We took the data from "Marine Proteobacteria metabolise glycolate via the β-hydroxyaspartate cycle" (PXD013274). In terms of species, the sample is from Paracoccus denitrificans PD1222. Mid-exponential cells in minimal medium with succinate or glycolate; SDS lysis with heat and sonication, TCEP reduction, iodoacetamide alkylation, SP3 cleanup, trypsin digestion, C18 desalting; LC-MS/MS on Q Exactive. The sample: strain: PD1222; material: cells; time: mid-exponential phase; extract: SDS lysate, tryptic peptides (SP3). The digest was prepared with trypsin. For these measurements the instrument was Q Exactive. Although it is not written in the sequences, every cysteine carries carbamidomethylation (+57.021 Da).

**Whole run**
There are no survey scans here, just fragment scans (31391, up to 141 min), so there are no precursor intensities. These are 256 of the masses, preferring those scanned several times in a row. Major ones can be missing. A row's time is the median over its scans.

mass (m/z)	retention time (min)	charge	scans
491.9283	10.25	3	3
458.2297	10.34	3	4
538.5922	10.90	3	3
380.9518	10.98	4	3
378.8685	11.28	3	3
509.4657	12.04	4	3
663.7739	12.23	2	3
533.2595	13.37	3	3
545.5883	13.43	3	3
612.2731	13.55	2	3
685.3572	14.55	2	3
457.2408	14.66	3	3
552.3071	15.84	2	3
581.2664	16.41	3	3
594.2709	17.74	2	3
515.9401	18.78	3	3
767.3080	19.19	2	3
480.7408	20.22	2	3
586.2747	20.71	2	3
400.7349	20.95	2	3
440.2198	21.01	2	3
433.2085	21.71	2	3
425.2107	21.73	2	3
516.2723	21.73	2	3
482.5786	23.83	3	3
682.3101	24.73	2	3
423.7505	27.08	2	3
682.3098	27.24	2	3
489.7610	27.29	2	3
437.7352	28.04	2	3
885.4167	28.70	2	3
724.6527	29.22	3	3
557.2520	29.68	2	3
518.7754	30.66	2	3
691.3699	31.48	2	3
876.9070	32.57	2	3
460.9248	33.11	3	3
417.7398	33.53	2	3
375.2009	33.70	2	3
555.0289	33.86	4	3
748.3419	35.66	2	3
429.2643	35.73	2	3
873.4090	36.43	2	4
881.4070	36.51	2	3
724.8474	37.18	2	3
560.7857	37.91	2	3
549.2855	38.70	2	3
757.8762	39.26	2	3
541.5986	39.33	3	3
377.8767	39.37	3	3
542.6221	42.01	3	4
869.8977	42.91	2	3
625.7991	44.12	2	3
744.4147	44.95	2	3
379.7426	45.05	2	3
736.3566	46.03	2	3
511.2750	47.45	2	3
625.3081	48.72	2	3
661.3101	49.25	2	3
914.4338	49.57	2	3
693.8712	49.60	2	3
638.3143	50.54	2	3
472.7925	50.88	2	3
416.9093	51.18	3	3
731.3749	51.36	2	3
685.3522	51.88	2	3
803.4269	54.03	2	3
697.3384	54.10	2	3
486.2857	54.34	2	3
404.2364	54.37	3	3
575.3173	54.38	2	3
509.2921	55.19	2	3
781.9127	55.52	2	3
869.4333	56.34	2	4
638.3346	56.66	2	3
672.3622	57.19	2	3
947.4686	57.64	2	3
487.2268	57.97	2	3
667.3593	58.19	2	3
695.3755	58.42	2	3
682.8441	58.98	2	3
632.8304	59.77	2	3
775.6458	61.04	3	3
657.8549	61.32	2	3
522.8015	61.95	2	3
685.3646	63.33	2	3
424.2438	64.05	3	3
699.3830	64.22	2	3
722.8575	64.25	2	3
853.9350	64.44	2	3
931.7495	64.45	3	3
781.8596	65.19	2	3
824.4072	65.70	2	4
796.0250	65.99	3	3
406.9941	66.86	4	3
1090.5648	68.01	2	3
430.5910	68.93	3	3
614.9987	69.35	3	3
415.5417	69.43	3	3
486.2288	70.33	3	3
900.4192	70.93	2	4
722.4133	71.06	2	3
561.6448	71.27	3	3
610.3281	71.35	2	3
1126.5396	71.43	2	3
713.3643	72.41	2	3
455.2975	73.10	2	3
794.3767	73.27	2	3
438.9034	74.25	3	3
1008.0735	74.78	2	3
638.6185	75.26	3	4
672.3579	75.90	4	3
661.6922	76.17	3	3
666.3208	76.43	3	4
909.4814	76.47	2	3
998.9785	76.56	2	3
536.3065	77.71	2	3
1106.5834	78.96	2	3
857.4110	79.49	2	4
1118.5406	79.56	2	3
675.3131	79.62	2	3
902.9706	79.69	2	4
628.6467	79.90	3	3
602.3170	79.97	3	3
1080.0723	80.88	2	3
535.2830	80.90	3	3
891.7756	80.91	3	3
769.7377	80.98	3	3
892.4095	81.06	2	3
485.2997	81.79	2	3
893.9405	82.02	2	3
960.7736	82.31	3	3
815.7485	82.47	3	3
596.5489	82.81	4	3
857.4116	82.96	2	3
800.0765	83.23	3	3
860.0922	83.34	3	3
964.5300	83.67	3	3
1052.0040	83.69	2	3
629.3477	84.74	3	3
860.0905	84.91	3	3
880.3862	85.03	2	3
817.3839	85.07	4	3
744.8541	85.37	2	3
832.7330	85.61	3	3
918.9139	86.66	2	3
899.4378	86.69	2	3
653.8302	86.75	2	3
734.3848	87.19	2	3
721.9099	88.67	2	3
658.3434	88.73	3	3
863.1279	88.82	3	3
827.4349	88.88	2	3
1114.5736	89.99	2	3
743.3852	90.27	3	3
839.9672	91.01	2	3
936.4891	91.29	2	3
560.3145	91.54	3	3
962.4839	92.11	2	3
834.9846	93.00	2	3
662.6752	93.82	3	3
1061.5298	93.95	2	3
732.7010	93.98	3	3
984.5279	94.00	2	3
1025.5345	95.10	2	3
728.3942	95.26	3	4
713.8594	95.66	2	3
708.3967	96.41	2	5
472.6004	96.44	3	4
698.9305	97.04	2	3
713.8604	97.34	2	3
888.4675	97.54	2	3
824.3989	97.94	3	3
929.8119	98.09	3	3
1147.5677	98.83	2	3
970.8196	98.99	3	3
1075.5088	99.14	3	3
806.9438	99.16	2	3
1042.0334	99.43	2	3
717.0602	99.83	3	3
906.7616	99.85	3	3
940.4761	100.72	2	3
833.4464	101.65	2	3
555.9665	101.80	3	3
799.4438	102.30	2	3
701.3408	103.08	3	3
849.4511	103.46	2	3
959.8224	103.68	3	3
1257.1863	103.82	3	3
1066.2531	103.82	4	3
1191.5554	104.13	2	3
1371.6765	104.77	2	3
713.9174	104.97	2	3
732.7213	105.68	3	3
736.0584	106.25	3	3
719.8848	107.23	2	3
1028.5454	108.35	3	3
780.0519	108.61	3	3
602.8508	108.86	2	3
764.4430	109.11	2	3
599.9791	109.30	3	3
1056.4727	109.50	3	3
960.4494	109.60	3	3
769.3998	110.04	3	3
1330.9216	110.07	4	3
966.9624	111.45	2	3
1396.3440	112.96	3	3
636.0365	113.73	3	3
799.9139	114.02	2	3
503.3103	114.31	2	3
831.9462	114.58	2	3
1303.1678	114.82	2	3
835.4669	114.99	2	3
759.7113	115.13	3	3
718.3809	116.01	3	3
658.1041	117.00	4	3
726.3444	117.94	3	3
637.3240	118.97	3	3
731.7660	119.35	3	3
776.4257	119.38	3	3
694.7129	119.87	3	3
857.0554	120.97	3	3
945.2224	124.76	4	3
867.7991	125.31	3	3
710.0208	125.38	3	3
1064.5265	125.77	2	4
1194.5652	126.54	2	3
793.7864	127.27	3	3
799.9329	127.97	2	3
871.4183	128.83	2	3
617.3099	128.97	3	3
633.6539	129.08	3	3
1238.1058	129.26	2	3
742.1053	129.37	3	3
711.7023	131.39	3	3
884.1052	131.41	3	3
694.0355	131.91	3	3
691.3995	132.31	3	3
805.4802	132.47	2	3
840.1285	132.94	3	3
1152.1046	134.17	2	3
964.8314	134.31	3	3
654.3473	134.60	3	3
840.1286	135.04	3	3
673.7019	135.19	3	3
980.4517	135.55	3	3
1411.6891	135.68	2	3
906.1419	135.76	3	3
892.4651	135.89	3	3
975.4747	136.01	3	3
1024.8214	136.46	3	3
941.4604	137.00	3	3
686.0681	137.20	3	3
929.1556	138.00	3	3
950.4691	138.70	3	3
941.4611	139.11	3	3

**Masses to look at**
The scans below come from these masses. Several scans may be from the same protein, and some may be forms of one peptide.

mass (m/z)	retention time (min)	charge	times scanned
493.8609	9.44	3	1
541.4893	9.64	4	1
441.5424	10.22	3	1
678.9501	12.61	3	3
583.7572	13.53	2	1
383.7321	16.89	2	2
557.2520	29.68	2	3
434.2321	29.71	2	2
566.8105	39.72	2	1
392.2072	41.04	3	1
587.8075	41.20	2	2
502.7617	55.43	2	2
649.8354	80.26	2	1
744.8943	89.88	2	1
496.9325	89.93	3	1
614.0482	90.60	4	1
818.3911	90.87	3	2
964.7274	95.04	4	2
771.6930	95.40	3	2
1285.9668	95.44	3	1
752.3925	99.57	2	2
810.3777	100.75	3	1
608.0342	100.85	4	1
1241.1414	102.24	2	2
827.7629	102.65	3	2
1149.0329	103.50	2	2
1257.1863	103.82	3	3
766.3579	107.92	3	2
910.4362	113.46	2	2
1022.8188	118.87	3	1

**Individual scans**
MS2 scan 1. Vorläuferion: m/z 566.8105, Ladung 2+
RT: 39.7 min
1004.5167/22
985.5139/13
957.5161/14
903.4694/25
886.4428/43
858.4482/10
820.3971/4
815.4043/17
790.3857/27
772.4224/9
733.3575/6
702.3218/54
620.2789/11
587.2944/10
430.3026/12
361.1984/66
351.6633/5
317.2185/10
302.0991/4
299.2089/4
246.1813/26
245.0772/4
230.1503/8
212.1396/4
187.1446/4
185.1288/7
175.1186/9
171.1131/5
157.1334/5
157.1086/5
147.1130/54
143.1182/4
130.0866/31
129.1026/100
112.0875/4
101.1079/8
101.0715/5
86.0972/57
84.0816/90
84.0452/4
Peptide: KTIGLSGDWR (prob. 99%)
Explained peaks: y1 at 175.1186 | y2 at 361.1984 | y5 at 620.2789 | y6 at 733.3575 | y7 at 790.3857 | y8 at 903.4694 | y9 at 1004.5167 | b2 at 230.1503 | b8 at 772.4224 | y1-H2O at 157.1086 | y8-NH3 at 886.4428 | b2-H2O at 212.1396 | a1 at 101.1079 | Imm-K-NH3 at 84.0816 | Imm-L/I at 86.0972 | Imm-R-NH3 at 112.0875
Likely also present: RFPADDIAVK [z=2] - y1 at 147.1130 | y2 at 246.1813 | y3 at 317.2185 | y4 at 430.3026 | b5 at 587.2944 | b6 at 702.3218 | b7 at 815.4043 | b9 at 985.5139

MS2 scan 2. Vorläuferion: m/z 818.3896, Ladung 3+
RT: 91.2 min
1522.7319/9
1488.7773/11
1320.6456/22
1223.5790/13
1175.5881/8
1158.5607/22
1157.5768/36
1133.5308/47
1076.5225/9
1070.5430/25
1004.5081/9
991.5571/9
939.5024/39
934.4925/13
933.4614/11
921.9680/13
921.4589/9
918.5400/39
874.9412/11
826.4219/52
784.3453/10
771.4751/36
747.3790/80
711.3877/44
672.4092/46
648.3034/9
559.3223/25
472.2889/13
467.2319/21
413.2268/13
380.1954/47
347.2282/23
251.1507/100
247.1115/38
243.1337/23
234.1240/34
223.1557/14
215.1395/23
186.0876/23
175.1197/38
Peptide: REFSGAVWAEYSMLDGQLTHR (prob. 90%)
Explained peaks: y1 at 175.1197 | y3 at 413.2268 | y6 at 711.3877 | y7 at 826.4219 | y8 at 939.5024 | y9 at 1070.5430 | y10 at 1157.5768 | y11 at 1320.6456 | b6 at 648.3034 | b7 at 747.3790 | b8 at 933.4614 | b8^2 at 467.2319 | b9 at 1004.5081 | b10 at 1133.5308 | int. GQ at 186.0876 | int. LT at 215.1395

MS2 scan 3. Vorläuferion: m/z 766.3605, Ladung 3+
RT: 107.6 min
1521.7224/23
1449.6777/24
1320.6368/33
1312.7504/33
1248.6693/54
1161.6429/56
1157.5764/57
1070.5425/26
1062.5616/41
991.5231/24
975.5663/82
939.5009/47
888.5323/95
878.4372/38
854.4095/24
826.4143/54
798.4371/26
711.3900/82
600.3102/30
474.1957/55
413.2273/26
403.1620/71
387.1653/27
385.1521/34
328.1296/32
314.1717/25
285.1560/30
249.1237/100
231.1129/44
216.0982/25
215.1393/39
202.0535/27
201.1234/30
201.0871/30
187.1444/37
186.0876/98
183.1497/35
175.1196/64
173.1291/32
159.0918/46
Against scan 2, the neutral mass is about 156.09 Da lighter. Shared peaks include scan 2's y1, y3, y6, y7, y8, y9, y10 and y11.
Peptide: EFSGAVWAEYSMLDGQLTHR (prob. 90%)
Explained peaks: y1 at 175.1196 | y3 at 413.2273 | y6 at 711.3900 | y7 at 826.4143 | y8 at 939.5009 | y9 at 1070.5425 | y10 at 1157.5764 | y11 at 1320.6368 | y12 at 1449.6777 | b4-H2O at 403.1620 | b5-H2O at 474.1957 | a2 at 249.1237 | int. SGA at 216.0982 | int. WAE at 387.1653 | Imm-W at 159.0918
Likely also present: ANVSWSPGSLVLFR [z=2] - b2 at 186.0876 | b3 at 285.1560 | y8 at 888.5323 | y9 at 975.5663 | y10 at 1161.6429 | y11 at 1248.6693

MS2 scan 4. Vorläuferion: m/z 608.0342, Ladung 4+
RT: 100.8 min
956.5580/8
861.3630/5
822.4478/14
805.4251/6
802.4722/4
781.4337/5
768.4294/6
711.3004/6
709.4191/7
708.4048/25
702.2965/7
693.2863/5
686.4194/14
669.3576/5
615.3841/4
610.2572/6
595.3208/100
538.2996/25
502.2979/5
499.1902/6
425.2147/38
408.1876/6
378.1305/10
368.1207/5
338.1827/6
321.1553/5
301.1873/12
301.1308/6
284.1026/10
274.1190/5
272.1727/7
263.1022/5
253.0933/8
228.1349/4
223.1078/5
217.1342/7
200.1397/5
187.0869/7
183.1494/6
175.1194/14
Peptide: HDDNKVFDDFTSWNLGLSYR (prob. 99%)
Explained peaks: y1 at 175.1194 | y2 at 338.1827 | y3 at 425.2147 | y4 at 538.2996 | y5 at 595.3208 | y6 at 708.4048 | y7 at 822.4478 | b2 at 253.0933 | b3 at 368.1207 | b5 at 610.2572 | b12^2 at 711.3004 | b14^2 at 861.3630 | y2-NH3 at 321.1553 | y3-NH3 at 408.1876 | y7-NH3 at 805.4251 | b12-H2O^2 at 702.2965 | int. NL-CO at 200.1397 | int. NL at 228.1349 | int. FD at 263.1022 | int. SW at 274.1190 | int. WN at 301.1308 | int. FDD at 378.1305

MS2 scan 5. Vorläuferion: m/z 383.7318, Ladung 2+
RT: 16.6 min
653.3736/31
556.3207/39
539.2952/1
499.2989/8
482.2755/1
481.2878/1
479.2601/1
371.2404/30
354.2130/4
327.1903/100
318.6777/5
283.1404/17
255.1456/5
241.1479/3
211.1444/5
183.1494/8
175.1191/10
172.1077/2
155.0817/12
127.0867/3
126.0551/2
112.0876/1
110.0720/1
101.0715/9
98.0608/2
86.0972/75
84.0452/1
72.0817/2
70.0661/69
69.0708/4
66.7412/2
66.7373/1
Peptide: IPGQPVR (prob. 99%)
Explained peaks: y1 at 175.1191 | y3 at 371.2404 | y4 at 499.2989 | y5 at 556.3207 | y6 at 653.3736 | y6^2 at 327.1903 | b2 at 211.1444 | y3-NH3 at 354.2130 | y4-H2O at 481.2878 | y4-NH3 at 482.2755 | y5-NH3 at 539.2952 | y6-NH3^2 at 318.6777 | a2 at 183.1494 | int. PG-CO at 127.0867 | int. PG at 155.0817 | int. PGQ at 283.1404 | int. PGQPV at 479.2601 | Imm-P at 70.0661 | Imm-V at 72.0817 | Imm-Q-NH3 at 84.0452 | Imm-L/I at 86.0972 | Imm-Q at 101.0715 | Imm-R-NH3 at 112.0876

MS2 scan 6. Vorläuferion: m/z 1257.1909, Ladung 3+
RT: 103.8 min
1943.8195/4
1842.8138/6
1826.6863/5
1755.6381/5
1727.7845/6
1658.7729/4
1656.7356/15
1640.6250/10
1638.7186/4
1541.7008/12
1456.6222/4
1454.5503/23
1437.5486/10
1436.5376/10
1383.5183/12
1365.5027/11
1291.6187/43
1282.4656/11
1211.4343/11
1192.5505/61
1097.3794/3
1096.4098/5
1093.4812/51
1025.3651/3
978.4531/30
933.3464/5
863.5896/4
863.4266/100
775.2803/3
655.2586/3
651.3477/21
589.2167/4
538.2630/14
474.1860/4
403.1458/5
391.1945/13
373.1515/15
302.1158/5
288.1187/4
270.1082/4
Peptide: WSDEHYDYDATAWDATDADSYVVDDPDLFSER (prob. 90%)
Explained peaks: y3 at 391.1945 | y4 at 538.2630 | y5 at 651.3477 | y7 at 863.4266 | y8 at 978.4531 | y9 at 1093.4812 | y10 at 1192.5505 | y11 at 1291.6187 | y13 at 1541.7008 | y14 at 1656.7356 | y15 at 1727.7845 | y16 at 1842.8138 | y17 at 1943.8195 | b5 at 655.2586 | b7 at 933.3464 | b8 at 1096.4098 | b9 at 1211.4343 | b10 at 1282.4656 | b11 at 1383.5183 | b12 at 1454.5503 | b13 at 1640.6250 | b14 at 1755.6381 | b15 at 1826.6863 | y14-H2O at 1638.7186 | b11-H2O at 1365.5027 | b12-H2O at 1436.5376 | int. DAT-H2O at 270.1082 | int. DAT at 288.1187 | int. WD at 302.1158 | int. AWD at 373.1515 | int. DATD at 403.1458 | b12-H2O iso1 at 1437.5486

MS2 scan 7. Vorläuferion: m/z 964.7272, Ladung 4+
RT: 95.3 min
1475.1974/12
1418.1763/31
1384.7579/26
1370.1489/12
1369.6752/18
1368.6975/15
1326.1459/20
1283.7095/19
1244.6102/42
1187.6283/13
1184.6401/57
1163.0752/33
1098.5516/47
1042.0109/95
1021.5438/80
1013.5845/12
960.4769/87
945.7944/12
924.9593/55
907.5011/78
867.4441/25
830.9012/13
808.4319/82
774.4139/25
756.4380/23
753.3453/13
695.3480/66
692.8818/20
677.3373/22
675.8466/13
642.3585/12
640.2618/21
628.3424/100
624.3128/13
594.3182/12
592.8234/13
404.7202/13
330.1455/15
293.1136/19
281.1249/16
Peptide: LHASAGSALVNPSYYELYADDAYTVGNSGLKPEINR (prob. 99%)
Explained peaks: y5 at 628.3424 | y6 at 756.4380 | y9 at 1013.5845 | y11 at 1184.6401 | y11^2 at 592.8234 | y12 at 1283.7095 | y12^2 at 642.3585 | y13 at 1384.7579 | y13^2 at 692.8818 | y14^2 at 774.4139 | y16^2 at 867.4441 | y17^2 at 924.9593 | y18^2 at 960.4769 | y19^2 at 1042.0109 | y20^2 at 1098.5516 | y21^2 at 1163.0752 | y22^2 at 1244.6102 | y23^2 at 1326.1459 | y25^2 at 1418.1763 | y25^3 at 945.7944 | y26^2 at 1475.1974 | b7 at 624.3128 | b8 at 695.3480 | b9 at 808.4319 | b9^2 at 404.7202 | b10 at 907.5011 | b11 at 1021.5438 | b14 at 1368.6975 | b16^2 at 830.9012 | b8-H2O at 677.3373 | b13-H2O at 1187.6283 | b13-H2O^2 at 594.3182 | b14-H2O^2 at 675.8466 | int. YE at 293.1136 | int. PSYYE at 640.2618 | int. PSYYEL at 753.3453

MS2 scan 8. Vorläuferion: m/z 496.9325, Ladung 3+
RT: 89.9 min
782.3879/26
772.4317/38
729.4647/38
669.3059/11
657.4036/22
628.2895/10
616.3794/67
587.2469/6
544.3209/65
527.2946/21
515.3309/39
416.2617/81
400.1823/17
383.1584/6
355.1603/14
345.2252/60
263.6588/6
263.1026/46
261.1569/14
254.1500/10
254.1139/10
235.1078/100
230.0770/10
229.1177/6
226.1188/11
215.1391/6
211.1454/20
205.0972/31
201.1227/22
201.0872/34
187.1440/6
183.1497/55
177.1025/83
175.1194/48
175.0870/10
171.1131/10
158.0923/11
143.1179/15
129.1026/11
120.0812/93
Peptide: GFLDNGLDIQAGIR (prob. 99%)
Explained peaks: y1 at 175.1194 | y3 at 345.2252 | y4 at 416.2617 | y5 at 544.3209 | y6 at 657.4036 | y7 at 772.4317 | b2 at 205.0972 | y1-NH3 at 158.0923 | y5-NH3 at 527.2946 | b6-NH3 at 587.2469 | a2 at 177.1025 | int. GL-CO at 143.1179 | int. GL at 171.1131 | int. LD-CO at 201.1227 | int. LD at 229.1177 | int. DN at 230.0770 | int. LDNG at 400.1823 | Imm-F at 120.0812

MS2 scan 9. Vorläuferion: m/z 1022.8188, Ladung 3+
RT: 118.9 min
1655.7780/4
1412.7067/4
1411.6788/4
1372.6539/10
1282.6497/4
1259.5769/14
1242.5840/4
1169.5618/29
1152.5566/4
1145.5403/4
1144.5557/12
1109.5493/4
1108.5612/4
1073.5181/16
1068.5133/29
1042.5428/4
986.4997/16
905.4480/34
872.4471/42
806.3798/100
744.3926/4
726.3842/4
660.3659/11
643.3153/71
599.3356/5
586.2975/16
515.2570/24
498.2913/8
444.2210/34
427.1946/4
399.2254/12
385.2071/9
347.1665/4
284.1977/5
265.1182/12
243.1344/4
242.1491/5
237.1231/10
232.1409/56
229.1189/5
Peptide: GLIDVTYFNEKMEDEITYVYGAAPDGR (prob. 99%)
Explained peaks: y2 at 232.1409 | y3 at 347.1665 | y4 at 444.2210 | y5 at 515.2570 | y6 at 586.2975 | y7 at 643.3153 | y8 at 806.3798 | y9 at 905.4480 | y10 at 1068.5133 | y11 at 1169.5618 | y12 at 1282.6497 | b3 at 284.1977 | b4 at 399.2254 | b5 at 498.2913 | b6 at 599.3356 | b10 at 1152.5566 | b12 at 1411.6788 | b14 at 1655.7780 | y4-NH3 at 427.1946 | b7-H2O at 744.3926 | int. ID at 229.1189 | int. TY-CO at 237.1231 | int. EI at 243.1344 | int. TY at 265.1182
Likely also present: LQATEDLSLALNYTYLDASNPDGSVEIR [z=3] - b2 at 242.1491 | y6 at 660.3659 | y8 at 872.4471 | b10 at 1042.5428 | y10 at 1073.5181 | y11 at 1144.5557

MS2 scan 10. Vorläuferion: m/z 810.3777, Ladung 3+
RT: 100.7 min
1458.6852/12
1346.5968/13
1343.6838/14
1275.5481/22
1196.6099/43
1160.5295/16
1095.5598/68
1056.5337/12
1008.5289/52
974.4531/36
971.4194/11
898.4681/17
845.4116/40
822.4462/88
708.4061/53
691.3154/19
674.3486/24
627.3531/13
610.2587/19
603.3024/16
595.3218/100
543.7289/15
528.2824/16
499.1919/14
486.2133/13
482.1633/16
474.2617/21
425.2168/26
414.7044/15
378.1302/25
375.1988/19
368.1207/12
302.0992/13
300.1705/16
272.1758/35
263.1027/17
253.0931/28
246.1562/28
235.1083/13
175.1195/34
Same neutral mass as scan 4, at another charge and at about the same time. Recurring here: scan 4's b2, b3, b5, y1, y3, y5, y6 and y7.
Peptide: HDDNKVFDDFTSWNLGLSYR (prob. 99%)
Explained peaks: y1 at 175.1195 | y3 at 425.2168 | y5 at 595.3218 | y6 at 708.4061 | y7 at 822.4462 | y8 at 1008.5289 | y9 at 1095.5598 | y10 at 1196.6099 | y11 at 1343.6838 | b2 at 253.0931 | b3 at 368.1207 | b4 at 482.1633 | b5 at 610.2587 | b8 at 971.4194 | b8^2 at 486.2133 | b9^2 at 543.7289 | b6-H2O at 691.3154 | int. FD-CO at 235.1083 | int. FD at 263.1027 | int. FDD at 378.1302

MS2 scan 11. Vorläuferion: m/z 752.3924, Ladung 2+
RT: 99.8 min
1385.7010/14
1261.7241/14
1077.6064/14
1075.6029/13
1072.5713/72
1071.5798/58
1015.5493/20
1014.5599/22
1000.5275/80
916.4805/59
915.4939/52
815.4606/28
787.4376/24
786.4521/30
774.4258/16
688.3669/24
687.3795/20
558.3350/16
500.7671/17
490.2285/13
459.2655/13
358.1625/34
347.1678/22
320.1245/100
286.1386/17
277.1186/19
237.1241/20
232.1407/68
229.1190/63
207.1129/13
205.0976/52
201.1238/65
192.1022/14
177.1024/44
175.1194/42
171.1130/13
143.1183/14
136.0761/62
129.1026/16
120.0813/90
Peptide: GFDLGVEVEVLNGR (prob. 99%)
Explained peaks: y1 at 175.1194 | y2 at 232.1407 | y4 at 459.2655 | y5 at 558.3350 | y6 at 687.3795 | y7 at 786.4521 | y8 at 915.4939 | y9 at 1014.5599 | y10 at 1071.5798 | b2 at 205.0976 | b3 at 320.1245 | b5 at 490.2285 | a2 at 177.1024 | int. LG-CO at 143.1183 | int. LG at 171.1130 | int. DL-CO at 201.1238 | int. DL at 229.1190 | int. DLG at 286.1386 | int. EVE at 358.1625 | Imm-F at 120.0813

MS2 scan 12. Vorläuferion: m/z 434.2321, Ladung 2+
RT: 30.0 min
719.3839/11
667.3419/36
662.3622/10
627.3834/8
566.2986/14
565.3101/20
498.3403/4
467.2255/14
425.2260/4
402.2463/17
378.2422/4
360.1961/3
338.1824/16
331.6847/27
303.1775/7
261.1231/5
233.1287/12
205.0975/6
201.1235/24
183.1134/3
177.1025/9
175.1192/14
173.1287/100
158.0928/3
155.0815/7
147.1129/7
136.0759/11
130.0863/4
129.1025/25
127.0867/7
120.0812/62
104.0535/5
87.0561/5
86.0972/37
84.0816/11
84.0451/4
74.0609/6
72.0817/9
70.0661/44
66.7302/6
Peptide: SLTVEYR (prob. 99%)
Explained peaks: y1 at 175.1192 | y2 at 338.1824 | y3 at 467.2255 | y4 at 566.2986 | y5 at 667.3419 | b2 at 201.1235 | y1-NH3 at 158.0928 | b2-H2O at 183.1134 | a2 at 173.1287 | prec-H2O^2 at 425.2260 | Imm-V at 72.0817 | Imm-T at 74.0609 | Imm-E-H2O at 84.0451 | Imm-L/I at 86.0972 | Imm-Y at 136.0759

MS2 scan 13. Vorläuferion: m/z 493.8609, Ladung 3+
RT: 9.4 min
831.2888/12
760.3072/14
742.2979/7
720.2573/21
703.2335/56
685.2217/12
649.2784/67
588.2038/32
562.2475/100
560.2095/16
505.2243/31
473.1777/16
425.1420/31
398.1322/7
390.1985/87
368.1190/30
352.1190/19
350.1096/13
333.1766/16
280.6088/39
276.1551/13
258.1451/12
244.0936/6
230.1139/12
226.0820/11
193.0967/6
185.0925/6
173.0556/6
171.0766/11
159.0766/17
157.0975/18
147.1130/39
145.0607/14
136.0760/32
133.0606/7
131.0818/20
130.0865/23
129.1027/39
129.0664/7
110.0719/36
Peptide: DDHGYDQSGDGGEK (prob. 99%)
Explained peaks: y1 at 147.1130 | y2 at 276.1551 | y3 at 333.1766 | y4 at 390.1985 | y5 at 505.2243 | y6 at 562.2475 | y7 at 649.2784 | b3 at 368.1190 | b4 at 425.1420 | b5 at 588.2038 | b6 at 703.2335 | b6^2 at 352.1190 | b7 at 831.2888 | y1-H2O at 129.1027 | y1-NH3 at 130.0865 | y2-H2O at 258.1451 | y8-NH3 at 760.3072 | b3-H2O at 350.1096 | b6-H2O at 685.2217 | a5 at 560.2095 | int. SG at 145.0607 | int. GD at 173.0556 | int. DQ at 244.0936 | int. DHGY at 473.1777 | Imm-H at 110.0719 | Imm-Y at 136.0760

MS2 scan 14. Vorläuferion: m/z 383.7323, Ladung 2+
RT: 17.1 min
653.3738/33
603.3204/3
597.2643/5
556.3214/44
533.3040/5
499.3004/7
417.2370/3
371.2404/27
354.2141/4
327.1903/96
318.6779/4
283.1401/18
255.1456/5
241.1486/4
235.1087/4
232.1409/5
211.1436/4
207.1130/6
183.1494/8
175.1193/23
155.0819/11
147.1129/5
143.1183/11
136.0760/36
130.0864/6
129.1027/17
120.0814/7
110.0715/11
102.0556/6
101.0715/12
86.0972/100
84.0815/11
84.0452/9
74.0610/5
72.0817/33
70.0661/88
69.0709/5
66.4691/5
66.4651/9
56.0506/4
The same precursor as scan 5. The peaks in common include scan 5's b2, y1, y3, y4, y5, y6 and y6^2.
Peptide: IPGQPVR (prob. 99%)
Explained peaks: y1 at 175.1193 | y3 at 371.2404 | y4 at 499.3004 | y5 at 556.3214 | y6 at 653.3738 | y6^2 at 327.1903 | b2 at 211.1436 | y3-NH3 at 354.2141 | y6-NH3^2 at 318.6779 | a2 at 183.1494 | int. PG at 155.0819 | int. PGQ at 283.1401 | Imm-P at 70.0661 | Imm-V at 72.0817 | Imm-Q-NH3 at 84.0452 | Imm-L/I at 86.0972 | Imm-Q at 101.0715

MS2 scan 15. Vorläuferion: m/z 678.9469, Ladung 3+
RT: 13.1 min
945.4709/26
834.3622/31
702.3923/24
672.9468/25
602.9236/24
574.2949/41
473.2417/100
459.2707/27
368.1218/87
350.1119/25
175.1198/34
Peptide: DDHGYDQSGDGGEKDGINR (prob. 90%)
Explained peaks: y1 at 175.1198 | y4 at 459.2707 | y5 at 574.2949 | y6 at 702.3923 | y9 at 945.4709 | y9^2 at 473.2417 | y16^2 at 834.3622 | b3 at 368.1218 | b3-H2O at 350.1119 | prec-H2O^3 at 672.9468

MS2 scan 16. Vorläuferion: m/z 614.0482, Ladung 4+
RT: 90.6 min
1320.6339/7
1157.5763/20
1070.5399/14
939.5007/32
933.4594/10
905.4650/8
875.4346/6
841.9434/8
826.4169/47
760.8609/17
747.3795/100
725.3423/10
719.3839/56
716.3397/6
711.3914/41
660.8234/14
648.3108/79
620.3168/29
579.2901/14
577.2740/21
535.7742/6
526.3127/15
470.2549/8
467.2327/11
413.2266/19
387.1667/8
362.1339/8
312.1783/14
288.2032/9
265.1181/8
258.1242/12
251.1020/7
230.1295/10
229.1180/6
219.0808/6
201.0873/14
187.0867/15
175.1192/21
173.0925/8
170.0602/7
Same neutral mass as scan 2, in a different charge state. Recurring here: that scan's y1, y3, y6, y7, y8, y9, y10 and y11.
Peptide: REFSGAVWAEYSMLDGQLTHR (prob. 99%)
Explained peaks: y1 at 175.1192 | y2 at 312.1783 | y3 at 413.2266 | y4 at 526.3127 | y6 at 711.3914 | y7 at 826.4169 | y8 at 939.5007 | y8^2 at 470.2549 | y9 at 1070.5399 | y9^2 at 535.7742 | y10 at 1157.5763 | y10^2 at 579.2901 | y11 at 1320.6339 | y11^2 at 660.8234 | y12^2 at 725.3423 | y13^2 at 760.8609 | b5 at 577.2740 | b6 at 648.3108 | b7 at 747.3795 | b8 at 933.4594 | b8^2 at 467.2327 | y12-H2O^2 at 716.3397 | a6 at 620.3168 | a7 at 719.3839 | a8 at 905.4650 | int. AE-CO at 173.0925 | int. AE at 201.0873 | int. SM at 219.0808 | int. LD at 229.1180 | int. WA-CO at 230.1295 | int. YS at 251.1020 | int. WA at 258.1242 | int. WAE at 387.1667

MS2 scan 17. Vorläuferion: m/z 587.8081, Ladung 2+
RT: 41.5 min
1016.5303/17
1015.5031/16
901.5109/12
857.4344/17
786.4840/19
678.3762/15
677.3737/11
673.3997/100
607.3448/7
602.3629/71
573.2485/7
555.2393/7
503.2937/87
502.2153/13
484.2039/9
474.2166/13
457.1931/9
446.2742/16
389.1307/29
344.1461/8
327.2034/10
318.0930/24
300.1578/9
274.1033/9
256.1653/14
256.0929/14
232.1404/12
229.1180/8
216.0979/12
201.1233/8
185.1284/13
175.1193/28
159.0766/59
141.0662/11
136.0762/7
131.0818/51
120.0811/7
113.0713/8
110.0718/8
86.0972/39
Peptide: ASDDLAVGGTLR (prob. 99%)
Explained peaks: y1 at 175.1193 | y4 at 446.2742 | y5 at 503.2937 | y6 at 602.3629 | y7 at 673.3997 | y8 at 786.4840 | y9 at 901.5109 | y10 at 1016.5303 | b2 at 159.0766 | b3 at 274.1033 | b4 at 389.1307 | b5 at 502.2153 | b6 at 573.2485 | b2-H2O at 141.0662 | b3-H2O at 256.0929 | b5-H2O at 484.2039 | b6-H2O at 555.2393 | a2 at 131.0818 | a5 at 474.2166 | int. LA at 185.1284 | int. DL-CO at 201.1233 | int. GGT at 216.0979 | int. DL at 229.1180 | int. DLA at 300.1578 | int. SDD at 318.0930 | int. DDL at 344.1461 | Imm-L/I at 86.0972

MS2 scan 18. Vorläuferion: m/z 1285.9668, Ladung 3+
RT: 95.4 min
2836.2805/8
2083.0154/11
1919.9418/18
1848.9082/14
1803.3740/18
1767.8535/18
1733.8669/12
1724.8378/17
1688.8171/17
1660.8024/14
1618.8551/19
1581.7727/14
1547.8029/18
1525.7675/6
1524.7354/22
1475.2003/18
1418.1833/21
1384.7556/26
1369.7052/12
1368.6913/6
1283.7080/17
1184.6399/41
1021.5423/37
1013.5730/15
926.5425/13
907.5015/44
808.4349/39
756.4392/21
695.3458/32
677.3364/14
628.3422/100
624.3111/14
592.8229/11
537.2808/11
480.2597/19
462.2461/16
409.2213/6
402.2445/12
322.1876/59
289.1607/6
Same neutral mass as scan 7, in a different charge state and at about the same time. Recurring here: scan 7's y6, y9, y11, y11^2, y12, y13, y25^2 and y26^2.
Peptide: LHASAGSALVNPSYYELYADDAYTVGNSGLKPEINR (prob. 99%)
Explained peaks: y2 at 289.1607 | y3 at 402.2445 | y5 at 628.3422 | y6 at 756.4392 | y8 at 926.5425 | y9 at 1013.5730 | y11 at 1184.6399 | y11^2 at 592.8229 | y12 at 1283.7080 | y13 at 1384.7556 | y15 at 1618.8551 | y16 at 1733.8669 | y17 at 1848.9082 | y18 at 1919.9418 | y19 at 2083.0154 | y25^2 at 1418.1833 | y26^2 at 1475.2003 | y27^2 at 1524.7354 | y31^2 at 1688.8171 | y33^2 at 1767.8535 | y34^2 at 1803.3740 | b3 at 322.1876 | b4 at 409.2213 | b5 at 480.2597 | b6 at 537.2808 | b7 at 624.3111 | b8 at 695.3458 | b9 at 808.4349 | b10 at 907.5015 | b11 at 1021.5423 | b14 at 1368.6913 | b16 at 1660.8024 | b5-H2O at 462.2461 | b8-H2O at 677.3364

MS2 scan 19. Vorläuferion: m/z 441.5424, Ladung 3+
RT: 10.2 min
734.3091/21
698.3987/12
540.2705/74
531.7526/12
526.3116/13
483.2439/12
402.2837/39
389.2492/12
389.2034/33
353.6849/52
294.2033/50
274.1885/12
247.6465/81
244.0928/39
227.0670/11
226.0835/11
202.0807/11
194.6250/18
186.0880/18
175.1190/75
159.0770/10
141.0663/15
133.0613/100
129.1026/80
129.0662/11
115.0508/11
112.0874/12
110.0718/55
Peptide: DQNSTAPDYRR (prob. 99%)
Explained peaks: y1 at 175.1190 | y3^2 at 247.6465 | y5^2 at 353.6849 | y6^2 at 389.2034 | y8^2 at 483.2439 | y9^2 at 540.2705 | b2 at 244.0928 | y9-NH3^2 at 531.7526 | b2-H2O at 226.0835 | b2-NH3 at 227.0670 | int. NS at 202.0807 | Imm-R-NH3 at 112.0874

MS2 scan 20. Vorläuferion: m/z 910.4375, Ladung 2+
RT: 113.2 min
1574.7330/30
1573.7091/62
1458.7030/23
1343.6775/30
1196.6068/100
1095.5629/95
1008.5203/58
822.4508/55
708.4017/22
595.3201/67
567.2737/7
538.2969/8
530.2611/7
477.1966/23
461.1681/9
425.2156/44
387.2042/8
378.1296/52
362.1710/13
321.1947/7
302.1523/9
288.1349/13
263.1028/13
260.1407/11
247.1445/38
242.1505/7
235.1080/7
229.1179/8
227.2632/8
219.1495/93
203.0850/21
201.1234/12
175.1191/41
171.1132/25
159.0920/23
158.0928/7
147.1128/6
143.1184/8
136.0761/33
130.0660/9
Relative to scan 4, this peptide measures about 609.25 Da lighter. Shared peaks include that scan's y1, y3, y4, y5, y6 and y7.
Peptide: VFDDFTSWNLGLSYR (prob. 99%)
Explained peaks: y1 at 175.1191 | y3 at 425.2156 | y4 at 538.2969 | y5 at 595.3201 | y6 at 708.4017 | y7 at 822.4508 | y8 at 1008.5203 | y9 at 1095.5629 | y10 at 1196.6068 | y11 at 1343.6775 | y12 at 1458.7030 | y13 at 1573.7091 | b2 at 247.1445 | b3 at 362.1710 | b4 at 477.1966 | y1-NH3 at 158.0928 | a2 at 219.1495 | int. LG-CO at 143.1184 | int. LG at 171.1132 | int. LS at 201.1234 | int. FD-CO at 235.1080 | int. FD at 263.1028 | int. FDD at 378.1296 | Imm-Y at 136.0761 | Imm-W at 159.0920

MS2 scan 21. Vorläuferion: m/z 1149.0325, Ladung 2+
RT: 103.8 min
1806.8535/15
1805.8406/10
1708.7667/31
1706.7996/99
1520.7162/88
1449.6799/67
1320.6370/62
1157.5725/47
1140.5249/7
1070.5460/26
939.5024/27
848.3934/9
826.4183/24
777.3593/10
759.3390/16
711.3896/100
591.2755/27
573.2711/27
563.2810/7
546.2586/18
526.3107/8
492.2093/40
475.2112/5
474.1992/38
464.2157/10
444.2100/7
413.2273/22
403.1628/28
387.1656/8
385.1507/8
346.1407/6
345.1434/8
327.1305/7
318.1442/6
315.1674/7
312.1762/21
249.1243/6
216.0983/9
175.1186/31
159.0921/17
Same neutral mass as scan 3, in a different charge state, but 4 min earlier. Shared peaks include that scan's y3, y6, y7, y8, y9, y10, y11 and y12.
Peptide: EFSGAVWAEYSMLDGQLTHR (prob. 99%)
Explained peaks: y1 at 175.1186 | y2 at 312.1762 | y3 at 413.2273 | y4 at 526.3107 | y6 at 711.3896 | y7 at 826.4183 | y8 at 939.5024 | y9 at 1070.5460 | y10 at 1157.5725 | y11 at 1320.6370 | y12 at 1449.6799 | y13 at 1520.7162 | y14 at 1706.7996 | b5 at 492.2093 | b6 at 591.2755 | b7 at 777.3593 | b8 at 848.3934 | b3-H2O at 346.1407 | b4-H2O at 403.1628 | b5-H2O at 474.1992 | b6-H2O at 573.2711 | b7-H2O at 759.3390 | a2 at 249.1243 | a5 at 464.2157 | a6 at 563.2810 | prec-NH3^2 at 1140.5249 | int. SGA at 216.0983 | int. SGAV at 315.1674 | int. WAE at 387.1656 | Imm-W at 159.0921

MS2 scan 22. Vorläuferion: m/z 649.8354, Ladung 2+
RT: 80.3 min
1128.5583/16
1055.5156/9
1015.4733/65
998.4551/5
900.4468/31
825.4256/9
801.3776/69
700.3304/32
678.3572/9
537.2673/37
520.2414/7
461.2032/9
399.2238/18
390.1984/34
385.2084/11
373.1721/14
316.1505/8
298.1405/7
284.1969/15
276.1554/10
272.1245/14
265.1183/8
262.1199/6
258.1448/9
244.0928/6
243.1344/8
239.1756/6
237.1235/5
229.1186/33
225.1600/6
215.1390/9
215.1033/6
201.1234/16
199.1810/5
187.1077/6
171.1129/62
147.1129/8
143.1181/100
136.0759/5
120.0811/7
Peptide: GLIDVTYFNEK (prob. 99%)
Explained peaks: y1 at 147.1129 | y2 at 276.1554 | y3 at 390.1984 | y4 at 537.2673 | y5 at 700.3304 | y6 at 801.3776 | y7 at 900.4468 | y8 at 1015.4733 | y9 at 1128.5583 | b2 at 171.1129 | b3 at 284.1969 | b4 at 399.2238 | y2-H2O at 258.1448 | y3-NH3 at 373.1721 | y4-NH3 at 520.2414 | y8-NH3 at 998.4551 | a2 at 143.1181 | int. DV-CO at 187.1077 | int. VT at 201.1234 | int. DV at 215.1033 | int. ID at 229.1186 | int. TY-CO at 237.1235 | int. NE at 244.0928 | int. FN at 262.1199 | int. TY at 265.1183 | int. DVT-H2O at 298.1405 | int. DVT at 316.1505 | Imm-F at 120.0811 | Imm-Y at 136.0759

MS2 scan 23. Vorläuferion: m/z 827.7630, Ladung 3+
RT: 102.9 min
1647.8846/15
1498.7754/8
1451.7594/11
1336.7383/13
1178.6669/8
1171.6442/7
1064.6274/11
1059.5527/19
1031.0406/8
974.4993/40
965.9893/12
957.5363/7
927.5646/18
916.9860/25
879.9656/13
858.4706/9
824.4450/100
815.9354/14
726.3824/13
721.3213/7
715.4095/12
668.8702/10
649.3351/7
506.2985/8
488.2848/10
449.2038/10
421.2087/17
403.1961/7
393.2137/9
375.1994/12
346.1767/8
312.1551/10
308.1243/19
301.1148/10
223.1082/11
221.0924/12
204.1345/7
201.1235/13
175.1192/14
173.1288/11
Peptide: LSYGLDGQPVDSANHVLNLLAER (prob. 99%)
Explained peaks: y1 at 175.1192 | y3 at 375.1994 | y4 at 488.2848 | y6 at 715.4095 | y8 at 927.5646 | y9 at 1064.6274 | y10 at 1178.6669 | y12 at 1336.7383 | y12^2 at 668.8702 | y13 at 1451.7594 | y13^2 at 726.3824 | y15 at 1647.8846 | y15^2 at 824.4450 | y17^2 at 916.9860 | y18^2 at 974.4993 | y19^2 at 1031.0406 | y20^2 at 1059.5527 | b2 at 201.1235 | b4 at 421.2087 | y15-NH3^2 at 815.9354 | y16-NH3^2 at 879.9656 | y18-NH3^2 at 965.9893 | b3-H2O at 346.1767 | b4-H2O at 403.1961 | a2 at 173.1288 | a4 at 393.2137 | int. YG at 221.0924 | int. DGQ at 301.1148 | int. SYG at 308.1243 | int. PVD at 312.1551 | int. YGLD at 449.2038

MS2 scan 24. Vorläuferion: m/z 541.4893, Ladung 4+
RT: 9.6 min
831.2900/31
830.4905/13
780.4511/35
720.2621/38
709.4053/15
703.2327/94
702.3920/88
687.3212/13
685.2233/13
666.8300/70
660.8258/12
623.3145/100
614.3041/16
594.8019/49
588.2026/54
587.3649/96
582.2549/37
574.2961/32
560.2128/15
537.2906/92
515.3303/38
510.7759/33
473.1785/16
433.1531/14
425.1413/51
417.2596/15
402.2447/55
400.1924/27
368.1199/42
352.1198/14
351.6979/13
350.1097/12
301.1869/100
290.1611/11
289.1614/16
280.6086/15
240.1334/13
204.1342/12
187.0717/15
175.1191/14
Compared with scan 15, this peptide measures about 128.11 Da heavier. Shared peaks include scan 15's b3. Shifted by that mass, divided by the ion's charge: scan 15's y5 to 702.3920 (y6 here), y6 to 830.4905 (y7 here), y9^2 to 537.2906 (y10^2 here).
Peptide: DDHGYDQSGDGGEKDGINRK (prob. 99%)
Explained peaks: y3 at 417.2596 | y5 at 587.3649 | y6 at 702.3920 | y6^2 at 351.6979 | y7 at 830.4905 | y10^2 at 537.2906 | y11^2 at 594.8019 | y12^2 at 623.3145 | y13^2 at 666.8300 | b3 at 368.1199 | b4 at 425.1413 | b5 at 588.2026 | b6 at 703.2327 | b6^2 at 352.1198 | b7 at 831.2900 | y12-H2O^2 at 614.3041 | b3-H2O at 350.1097 | b6-H2O at 685.2233 | a5 at 560.2128 | int. GE at 187.0717 | int. DHGY at 473.1785

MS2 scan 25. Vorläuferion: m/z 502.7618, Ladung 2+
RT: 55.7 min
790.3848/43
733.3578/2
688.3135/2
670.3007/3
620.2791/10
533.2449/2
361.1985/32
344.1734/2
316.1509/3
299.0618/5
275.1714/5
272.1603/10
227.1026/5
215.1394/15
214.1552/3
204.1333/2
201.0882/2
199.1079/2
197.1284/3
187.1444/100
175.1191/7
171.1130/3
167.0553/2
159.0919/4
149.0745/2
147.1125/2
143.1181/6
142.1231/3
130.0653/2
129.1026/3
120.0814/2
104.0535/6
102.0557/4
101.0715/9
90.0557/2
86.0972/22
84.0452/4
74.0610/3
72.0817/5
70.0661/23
Relative to scan 1, the neutral mass is about 128.10 Da lighter. Shared peaks include that scan's y1, y2, y5, y6 and y7.
Peptide: TIGLSGDWR (prob. 99%)
Explained peaks: y1 at 175.1191 | y2 at 361.1985 | y4 at 533.2449 | y5 at 620.2791 | y6 at 733.3578 | y7 at 790.3848 | b2 at 215.1394 | b3 at 272.1603 | y2-NH3 at 344.1734 | b2-H2O at 197.1284 | a1 at 74.0610 | a2 at 187.1444 | int. IG-CO at 143.1181 | int. IG at 171.1130 | Imm-L/I at 86.0972 | Imm-W at 159.0919

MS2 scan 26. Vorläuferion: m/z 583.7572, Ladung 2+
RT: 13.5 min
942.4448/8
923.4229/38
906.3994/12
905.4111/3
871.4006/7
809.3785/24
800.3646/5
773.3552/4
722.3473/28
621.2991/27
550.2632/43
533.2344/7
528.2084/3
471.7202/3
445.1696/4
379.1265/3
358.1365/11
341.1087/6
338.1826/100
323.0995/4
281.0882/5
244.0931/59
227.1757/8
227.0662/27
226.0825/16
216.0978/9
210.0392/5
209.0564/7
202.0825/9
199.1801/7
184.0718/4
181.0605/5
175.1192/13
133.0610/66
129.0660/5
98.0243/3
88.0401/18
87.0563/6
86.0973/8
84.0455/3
Peptide: DQNSTAPDYR (prob. 99%)
Explained peaks: y1 at 175.1192 | y2 at 338.1826 | y4 at 550.2632 | y5 at 621.2991 | y6 at 722.3473 | y7 at 809.3785 | y8 at 923.4229 | b2 at 244.0931 | b3 at 358.1365 | b4 at 445.1696 | y4-NH3 at 533.2344 | y8-H2O at 905.4111 | y8-NH3 at 906.3994 | b2-H2O at 226.0825 | b2-NH3 at 227.0662 | b3-NH3 at 341.1087 | b5-H2O at 528.2084 | a1 at 88.0401 | a2 at 216.0978 | int. NS-H2O at 184.0718 | int. NS at 202.0825 | Imm-Q-NH3 at 84.0455 | Imm-N at 87.0563

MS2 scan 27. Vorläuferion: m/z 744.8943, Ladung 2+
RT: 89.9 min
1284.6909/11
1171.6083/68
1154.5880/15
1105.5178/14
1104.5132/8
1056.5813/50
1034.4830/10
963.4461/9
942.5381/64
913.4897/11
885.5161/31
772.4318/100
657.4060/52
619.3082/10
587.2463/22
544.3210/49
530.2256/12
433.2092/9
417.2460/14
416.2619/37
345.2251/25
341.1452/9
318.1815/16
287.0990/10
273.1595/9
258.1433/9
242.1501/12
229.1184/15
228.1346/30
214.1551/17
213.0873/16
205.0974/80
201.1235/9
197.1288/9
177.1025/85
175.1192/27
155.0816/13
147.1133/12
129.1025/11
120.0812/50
Same neutral mass as scan 8, in a different charge state and at about the same time. The peaks in common include that scan's b2, y1, y3, y4, y5, y6 and y7.
Peptide: GFLDNGLDIQAGIR (prob. 99%)
Explained peaks: y1 at 175.1192 | y3 at 345.2251 | y4 at 416.2619 | y5 at 544.3210 | y6 at 657.4060 | y7 at 772.4318 | y8 at 885.5161 | y9 at 942.5381 | y10 at 1056.5813 | y11 at 1171.6083 | y12 at 1284.6909 | b2 at 205.0974 | b3 at 318.1815 | b4 at 433.2092 | y11-NH3 at 1154.5880 | b5-NH3 at 530.2256 | b6-NH3 at 587.2463 | a2 at 177.1025 | int. LD-CO at 201.1235 | int. IQ-CO at 214.1551 | int. LD at 229.1184 | int. IQ at 242.1501 | int. DNG at 287.0990 | Imm-F at 120.0812

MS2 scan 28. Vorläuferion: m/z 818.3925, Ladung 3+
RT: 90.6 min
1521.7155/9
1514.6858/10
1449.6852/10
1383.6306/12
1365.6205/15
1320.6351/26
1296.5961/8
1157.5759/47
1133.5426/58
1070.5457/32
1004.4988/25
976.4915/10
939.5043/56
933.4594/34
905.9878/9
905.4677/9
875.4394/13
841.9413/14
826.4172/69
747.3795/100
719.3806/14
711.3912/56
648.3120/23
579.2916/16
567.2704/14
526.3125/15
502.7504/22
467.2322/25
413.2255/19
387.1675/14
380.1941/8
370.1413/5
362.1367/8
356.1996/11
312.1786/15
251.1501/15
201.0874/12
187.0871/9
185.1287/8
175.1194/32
Same neutral mass as scan 16, in a different charge state and at about the same time. Shared peaks include that scan's y4, y6, y7, y8, y9, y10, y10^2 and y11.
Peptide: REFSGAVWAEYSMLDGQLTHR (prob. 99%)
Explained peaks: y1 at 175.1194 | y2 at 312.1786 | y3 at 413.2255 | y4 at 526.3125 | y6 at 711.3912 | y6^2 at 356.1996 | y7 at 826.4172 | y8 at 939.5043 | y9 at 1070.5457 | y10 at 1157.5759 | y10^2 at 579.2916 | y11 at 1320.6351 | y12 at 1449.6852 | b6 at 648.3120 | b7 at 747.3795 | b8 at 933.4594 | b8^2 at 467.2322 | b9 at 1004.4988 | b9^2 at 502.7504 | b10 at 1133.5426 | b10^2 at 567.2704 | b11 at 1296.5961 | b12 at 1383.6306 | b13 at 1514.6858 | b12-H2O at 1365.6205 | a7 at 719.3806 | a8 at 905.4677 | int. AE at 201.0874 | int. WAE at 387.1675

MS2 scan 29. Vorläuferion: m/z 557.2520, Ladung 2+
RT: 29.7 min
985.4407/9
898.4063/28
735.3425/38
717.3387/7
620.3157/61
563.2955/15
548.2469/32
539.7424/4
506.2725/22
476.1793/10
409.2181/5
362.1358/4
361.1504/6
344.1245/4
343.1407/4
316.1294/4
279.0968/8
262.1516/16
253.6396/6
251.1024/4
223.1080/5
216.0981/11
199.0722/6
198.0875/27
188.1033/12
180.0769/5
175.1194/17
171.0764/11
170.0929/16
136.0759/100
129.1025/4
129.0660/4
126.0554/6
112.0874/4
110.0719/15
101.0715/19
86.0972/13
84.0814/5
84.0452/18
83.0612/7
Peptide: QSYDGGPFSR (prob. 99%)
Explained peaks: y1 at 175.1194 | y2 at 262.1516 | y3 at 409.2181 | y4 at 506.2725 | y5 at 563.2955 | y6 at 620.3157 | y7 at 735.3425 | y8 at 898.4063 | y9 at 985.4407 | b2 at 216.0981 | y7-H2O at 717.3387 | b2-H2O at 198.0875 | b2-NH3 at 199.0722 | b3-H2O at 361.1504 | b3-NH3 at 362.1358 | b4-H2O at 476.1793 | a1 at 101.0715 | a2 at 188.1033 | prec-H2O^2 at 548.2469 | int. SY-CO at 223.1080 | int. SY at 251.1024 | int. YD at 279.0968 | Imm-Q-NH3 at 84.0452 | Imm-R-NH3 at 112.0874 | Imm-Y at 136.0759

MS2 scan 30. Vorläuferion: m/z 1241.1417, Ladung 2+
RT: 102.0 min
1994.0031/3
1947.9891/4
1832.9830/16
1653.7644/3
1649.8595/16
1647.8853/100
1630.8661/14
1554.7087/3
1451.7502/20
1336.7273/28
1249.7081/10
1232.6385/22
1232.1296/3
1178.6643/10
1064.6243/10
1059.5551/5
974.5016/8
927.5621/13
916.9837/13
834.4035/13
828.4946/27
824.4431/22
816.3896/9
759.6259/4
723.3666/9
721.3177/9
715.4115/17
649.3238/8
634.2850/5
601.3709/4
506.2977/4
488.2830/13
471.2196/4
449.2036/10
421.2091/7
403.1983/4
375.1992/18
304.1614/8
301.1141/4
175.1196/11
The same neutral mass as scan 23, in a different charge state. Shared peaks include that scan's y10, y12, y13, y15, y15^2, y17^2, y18^2 and y20^2.
Peptide: LSYGLDGQPVDSANHVLNLLAER (prob. 99%)
Explained peaks: y1 at 175.1196 | y2 at 304.1614 | y3 at 375.1992 | y4 at 488.2830 | y5 at 601.3709 | y6 at 715.4115 | y7 at 828.4946 | y8 at 927.5621 | y9 at 1064.6243 | y10 at 1178.6643 | y11 at 1249.7081 | y12 at 1336.7273 | y13 at 1451.7502 | y15 at 1647.8853 | y15^2 at 824.4431 | y17 at 1832.9830 | y17^2 at 916.9837 | y18 at 1947.9891 | y18^2 at 974.5016 | y20^2 at 1059.5551 | b4 at 421.2091 | b6 at 649.3238 | b8 at 834.4035 | b15 at 1554.7087 | b19 at 1994.0031 | y15-NH3 at 1630.8661 | b4-H2O at 403.1983 | b8-H2O at 816.3896 | prec-H2O^2 at 1232.1296 | prec-NH3^2 at 1232.6385 | int. DGQ at 301.1141 | int. YGLD at 449.2036

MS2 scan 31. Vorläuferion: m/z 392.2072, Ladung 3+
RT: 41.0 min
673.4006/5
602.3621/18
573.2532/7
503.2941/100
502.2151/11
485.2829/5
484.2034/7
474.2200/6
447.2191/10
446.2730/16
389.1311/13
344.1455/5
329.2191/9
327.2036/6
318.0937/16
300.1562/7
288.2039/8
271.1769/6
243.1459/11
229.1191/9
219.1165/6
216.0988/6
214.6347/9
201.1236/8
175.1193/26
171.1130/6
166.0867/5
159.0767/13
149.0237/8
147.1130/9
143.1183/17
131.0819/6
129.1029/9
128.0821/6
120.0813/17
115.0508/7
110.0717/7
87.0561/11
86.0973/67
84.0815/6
The same neutral mass as scan 17, in a different charge state and at about the same time. Shared peaks include scan 17's b4, b5, b6, y1, y4, y5, y6 and y7.
Peptide: ASDDLAVGGTLR (prob. 99%)
Explained peaks: y1 at 175.1193 | y2 at 288.2039 | y4 at 446.2730 | y5 at 503.2941 | y6 at 602.3621 | y7 at 673.4006 | b2 at 159.0767 | b4 at 389.1311 | b5 at 502.2151 | b6 at 573.2532 | y2-NH3 at 271.1769 | y4-H2O^2 at 214.6347 | y5-H2O at 485.2829 | y5-H2O^2 at 243.1459 | b5-H2O at 484.2034 | a2 at 131.0819 | a5 at 474.2200 | int. GG-CO at 87.0561 | int. GG at 115.0508 | int. AV-CO at 143.1183 | int. AV at 171.1130 | int. DL-CO at 201.1236 | int. GGT at 216.0988 | int. DL at 229.1191 | int. DLA at 300.1562 | int. SDD at 318.0937 | int. DDL at 344.1455 | Imm-L/I at 86.0973

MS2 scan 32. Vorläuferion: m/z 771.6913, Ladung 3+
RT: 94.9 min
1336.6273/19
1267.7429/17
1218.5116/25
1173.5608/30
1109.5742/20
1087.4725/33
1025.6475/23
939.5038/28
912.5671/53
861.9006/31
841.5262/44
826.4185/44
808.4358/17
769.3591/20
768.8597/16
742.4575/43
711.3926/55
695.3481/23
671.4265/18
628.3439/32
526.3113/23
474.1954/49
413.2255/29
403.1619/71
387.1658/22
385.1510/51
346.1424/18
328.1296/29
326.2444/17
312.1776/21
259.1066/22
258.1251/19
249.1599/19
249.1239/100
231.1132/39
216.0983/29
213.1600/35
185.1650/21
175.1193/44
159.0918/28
Against scan 3, this peptide measures about 15.99 Da heavier. Recurring here: that scan's y1, y3, y6, y7 and y8. Shifted by that mass: scan 3's y10 to 1173.5608, y11 to 1336.6273.
Peptide: EFSGAVWAEYSM(ox)LDGQLTHR (prob. 99%)
Explained peaks: y1 at 175.1193 | y2 at 312.1776 | y3 at 413.2255 | y4 at 526.3113 | y6 at 711.3926 | y7 at 826.4185 | y8 at 939.5038 | y10 at 1173.5608 | y11 at 1336.6273 | y13^2 at 768.8597 | y14^2 at 861.9006 | y10-CH4SO at 1109.5742 | b2-H2O at 259.1066 | b3-H2O at 346.1424 | b4-H2O at 403.1619 | b5-H2O at 474.1954 | a2 at 249.1239 | int. SGA at 216.0983 | int. WA at 258.1251 | int. WAE at 387.1658 | Imm-W at 159.0918 | y13^2 iso1 at 769.3591

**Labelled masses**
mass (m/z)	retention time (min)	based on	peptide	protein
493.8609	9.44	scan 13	DDHGYDQSGDGGEK	TonB-dependent receptor (A1B1S5)
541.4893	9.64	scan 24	DDHGYDQSGDGGEKDGINRK	TonB-dependent receptor (A1B1S5)
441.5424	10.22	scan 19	DQNSTAPDYRR	TonB-dependent receptor (A1B1S5)
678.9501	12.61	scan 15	DDHGYDQSGDGGEKDGINR	TonB-dependent receptor (A1B1S5)
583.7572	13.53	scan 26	DQNSTAPDYR	TonB-dependent receptor (A1B1S5)
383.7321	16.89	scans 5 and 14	IPGQPVR	TonB-dependent receptor (A1B1S5)
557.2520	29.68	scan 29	QSYDGGPFSR	TonB-dependent receptor (A1B1S5)
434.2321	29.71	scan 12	SLTVEYR	TonB-dependent receptor (A1B1S5)
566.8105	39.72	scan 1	KTIGLSGDWR	TonB-dependent receptor (A1B1S5)
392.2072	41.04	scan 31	ASDDLAVGGTLR	TonB-dependent receptor (A1B1S5)
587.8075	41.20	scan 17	ASDDLAVGGTLR	TonB-dependent receptor (A1B1S5)
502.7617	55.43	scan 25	TIGLSGDWR	TonB-dependent receptor (A1B1S5)
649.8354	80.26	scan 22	GLIDVTYFNEK	TonB-dependent receptor (A1B1S5)
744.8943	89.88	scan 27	GFLDNGLDIQAGIR	TonB-dependent receptor (A1B1S5)
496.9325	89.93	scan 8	GFLDNGLDIQAGIR	TonB-dependent receptor (A1B1S5)
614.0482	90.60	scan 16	REFSGAVWAEYSMLDGQLTHR	TonB-dependent receptor (A1B1S5)
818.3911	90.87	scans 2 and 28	REFSGAVWAEYSMLDGQLTHR	TonB-dependent receptor (A1B1S5)
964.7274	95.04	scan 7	LHASAGSALVNPSYYELYADDAYTVGNSGLKPEINR	TonB-dependent receptor (A1B1S5)
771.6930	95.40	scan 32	EFSGAVWAEYSM(ox)LDGQLTHR	TonB-dependent receptor (A1B1S5)
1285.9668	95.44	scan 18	LHASAGSALVNPSYYELYADDAYTVGNSGLKPEINR	TonB-dependent receptor (A1B1S5)
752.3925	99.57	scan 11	GFDLGVEVEVLNGR	TonB-dependent receptor (A1B1S5)
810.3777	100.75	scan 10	HDDNKVFDDFTSWNLGLSYR	TonB-dependent receptor (A1B1S5)
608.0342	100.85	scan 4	HDDNKVFDDFTSWNLGLSYR	TonB-dependent receptor (A1B1S5)
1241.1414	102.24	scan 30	LSYGLDGQPVDSANHVLNLLAER	TonB-dependent receptor (A1B1S5)
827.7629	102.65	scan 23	LSYGLDGQPVDSANHVLNLLAER	TonB-dependent receptor (A1B1S5)
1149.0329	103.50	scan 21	EFSGAVWAEYSMLDGQLTHR	TonB-dependent receptor (A1B1S5)
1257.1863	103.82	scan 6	WSDEHYDYDATAWDATDADSYVVDDPDLFSER	TonB-dependent receptor (A1B1S5)
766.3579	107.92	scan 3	EFSGAVWAEYSMLDGQLTHR	TonB-dependent receptor (A1B1S5)
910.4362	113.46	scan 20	VFDDFTSWNLGLSYR	TonB-dependent receptor (A1B1S5)
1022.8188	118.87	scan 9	GLIDVTYFNEKMEDEITYVYGAAPDGR	TonB-dependent receptor (A1B1S5)

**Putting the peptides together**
- Scans 1, 2, 3, 4, 5, 6, 7, 8, 9, 10, 11, 12, 13, 14, 15, 16, 17, 18, 19, 20, 21, 22, 23, 24, 25, 26, 27, 28, 29, 30, 31 and 32: 22 peptides of TonB-dependent receptor (Pden_1368, A1B1S5). These scans cover residues 196-289, 299-308, 318-340, 343-353 and 357-481 of its 627 residues.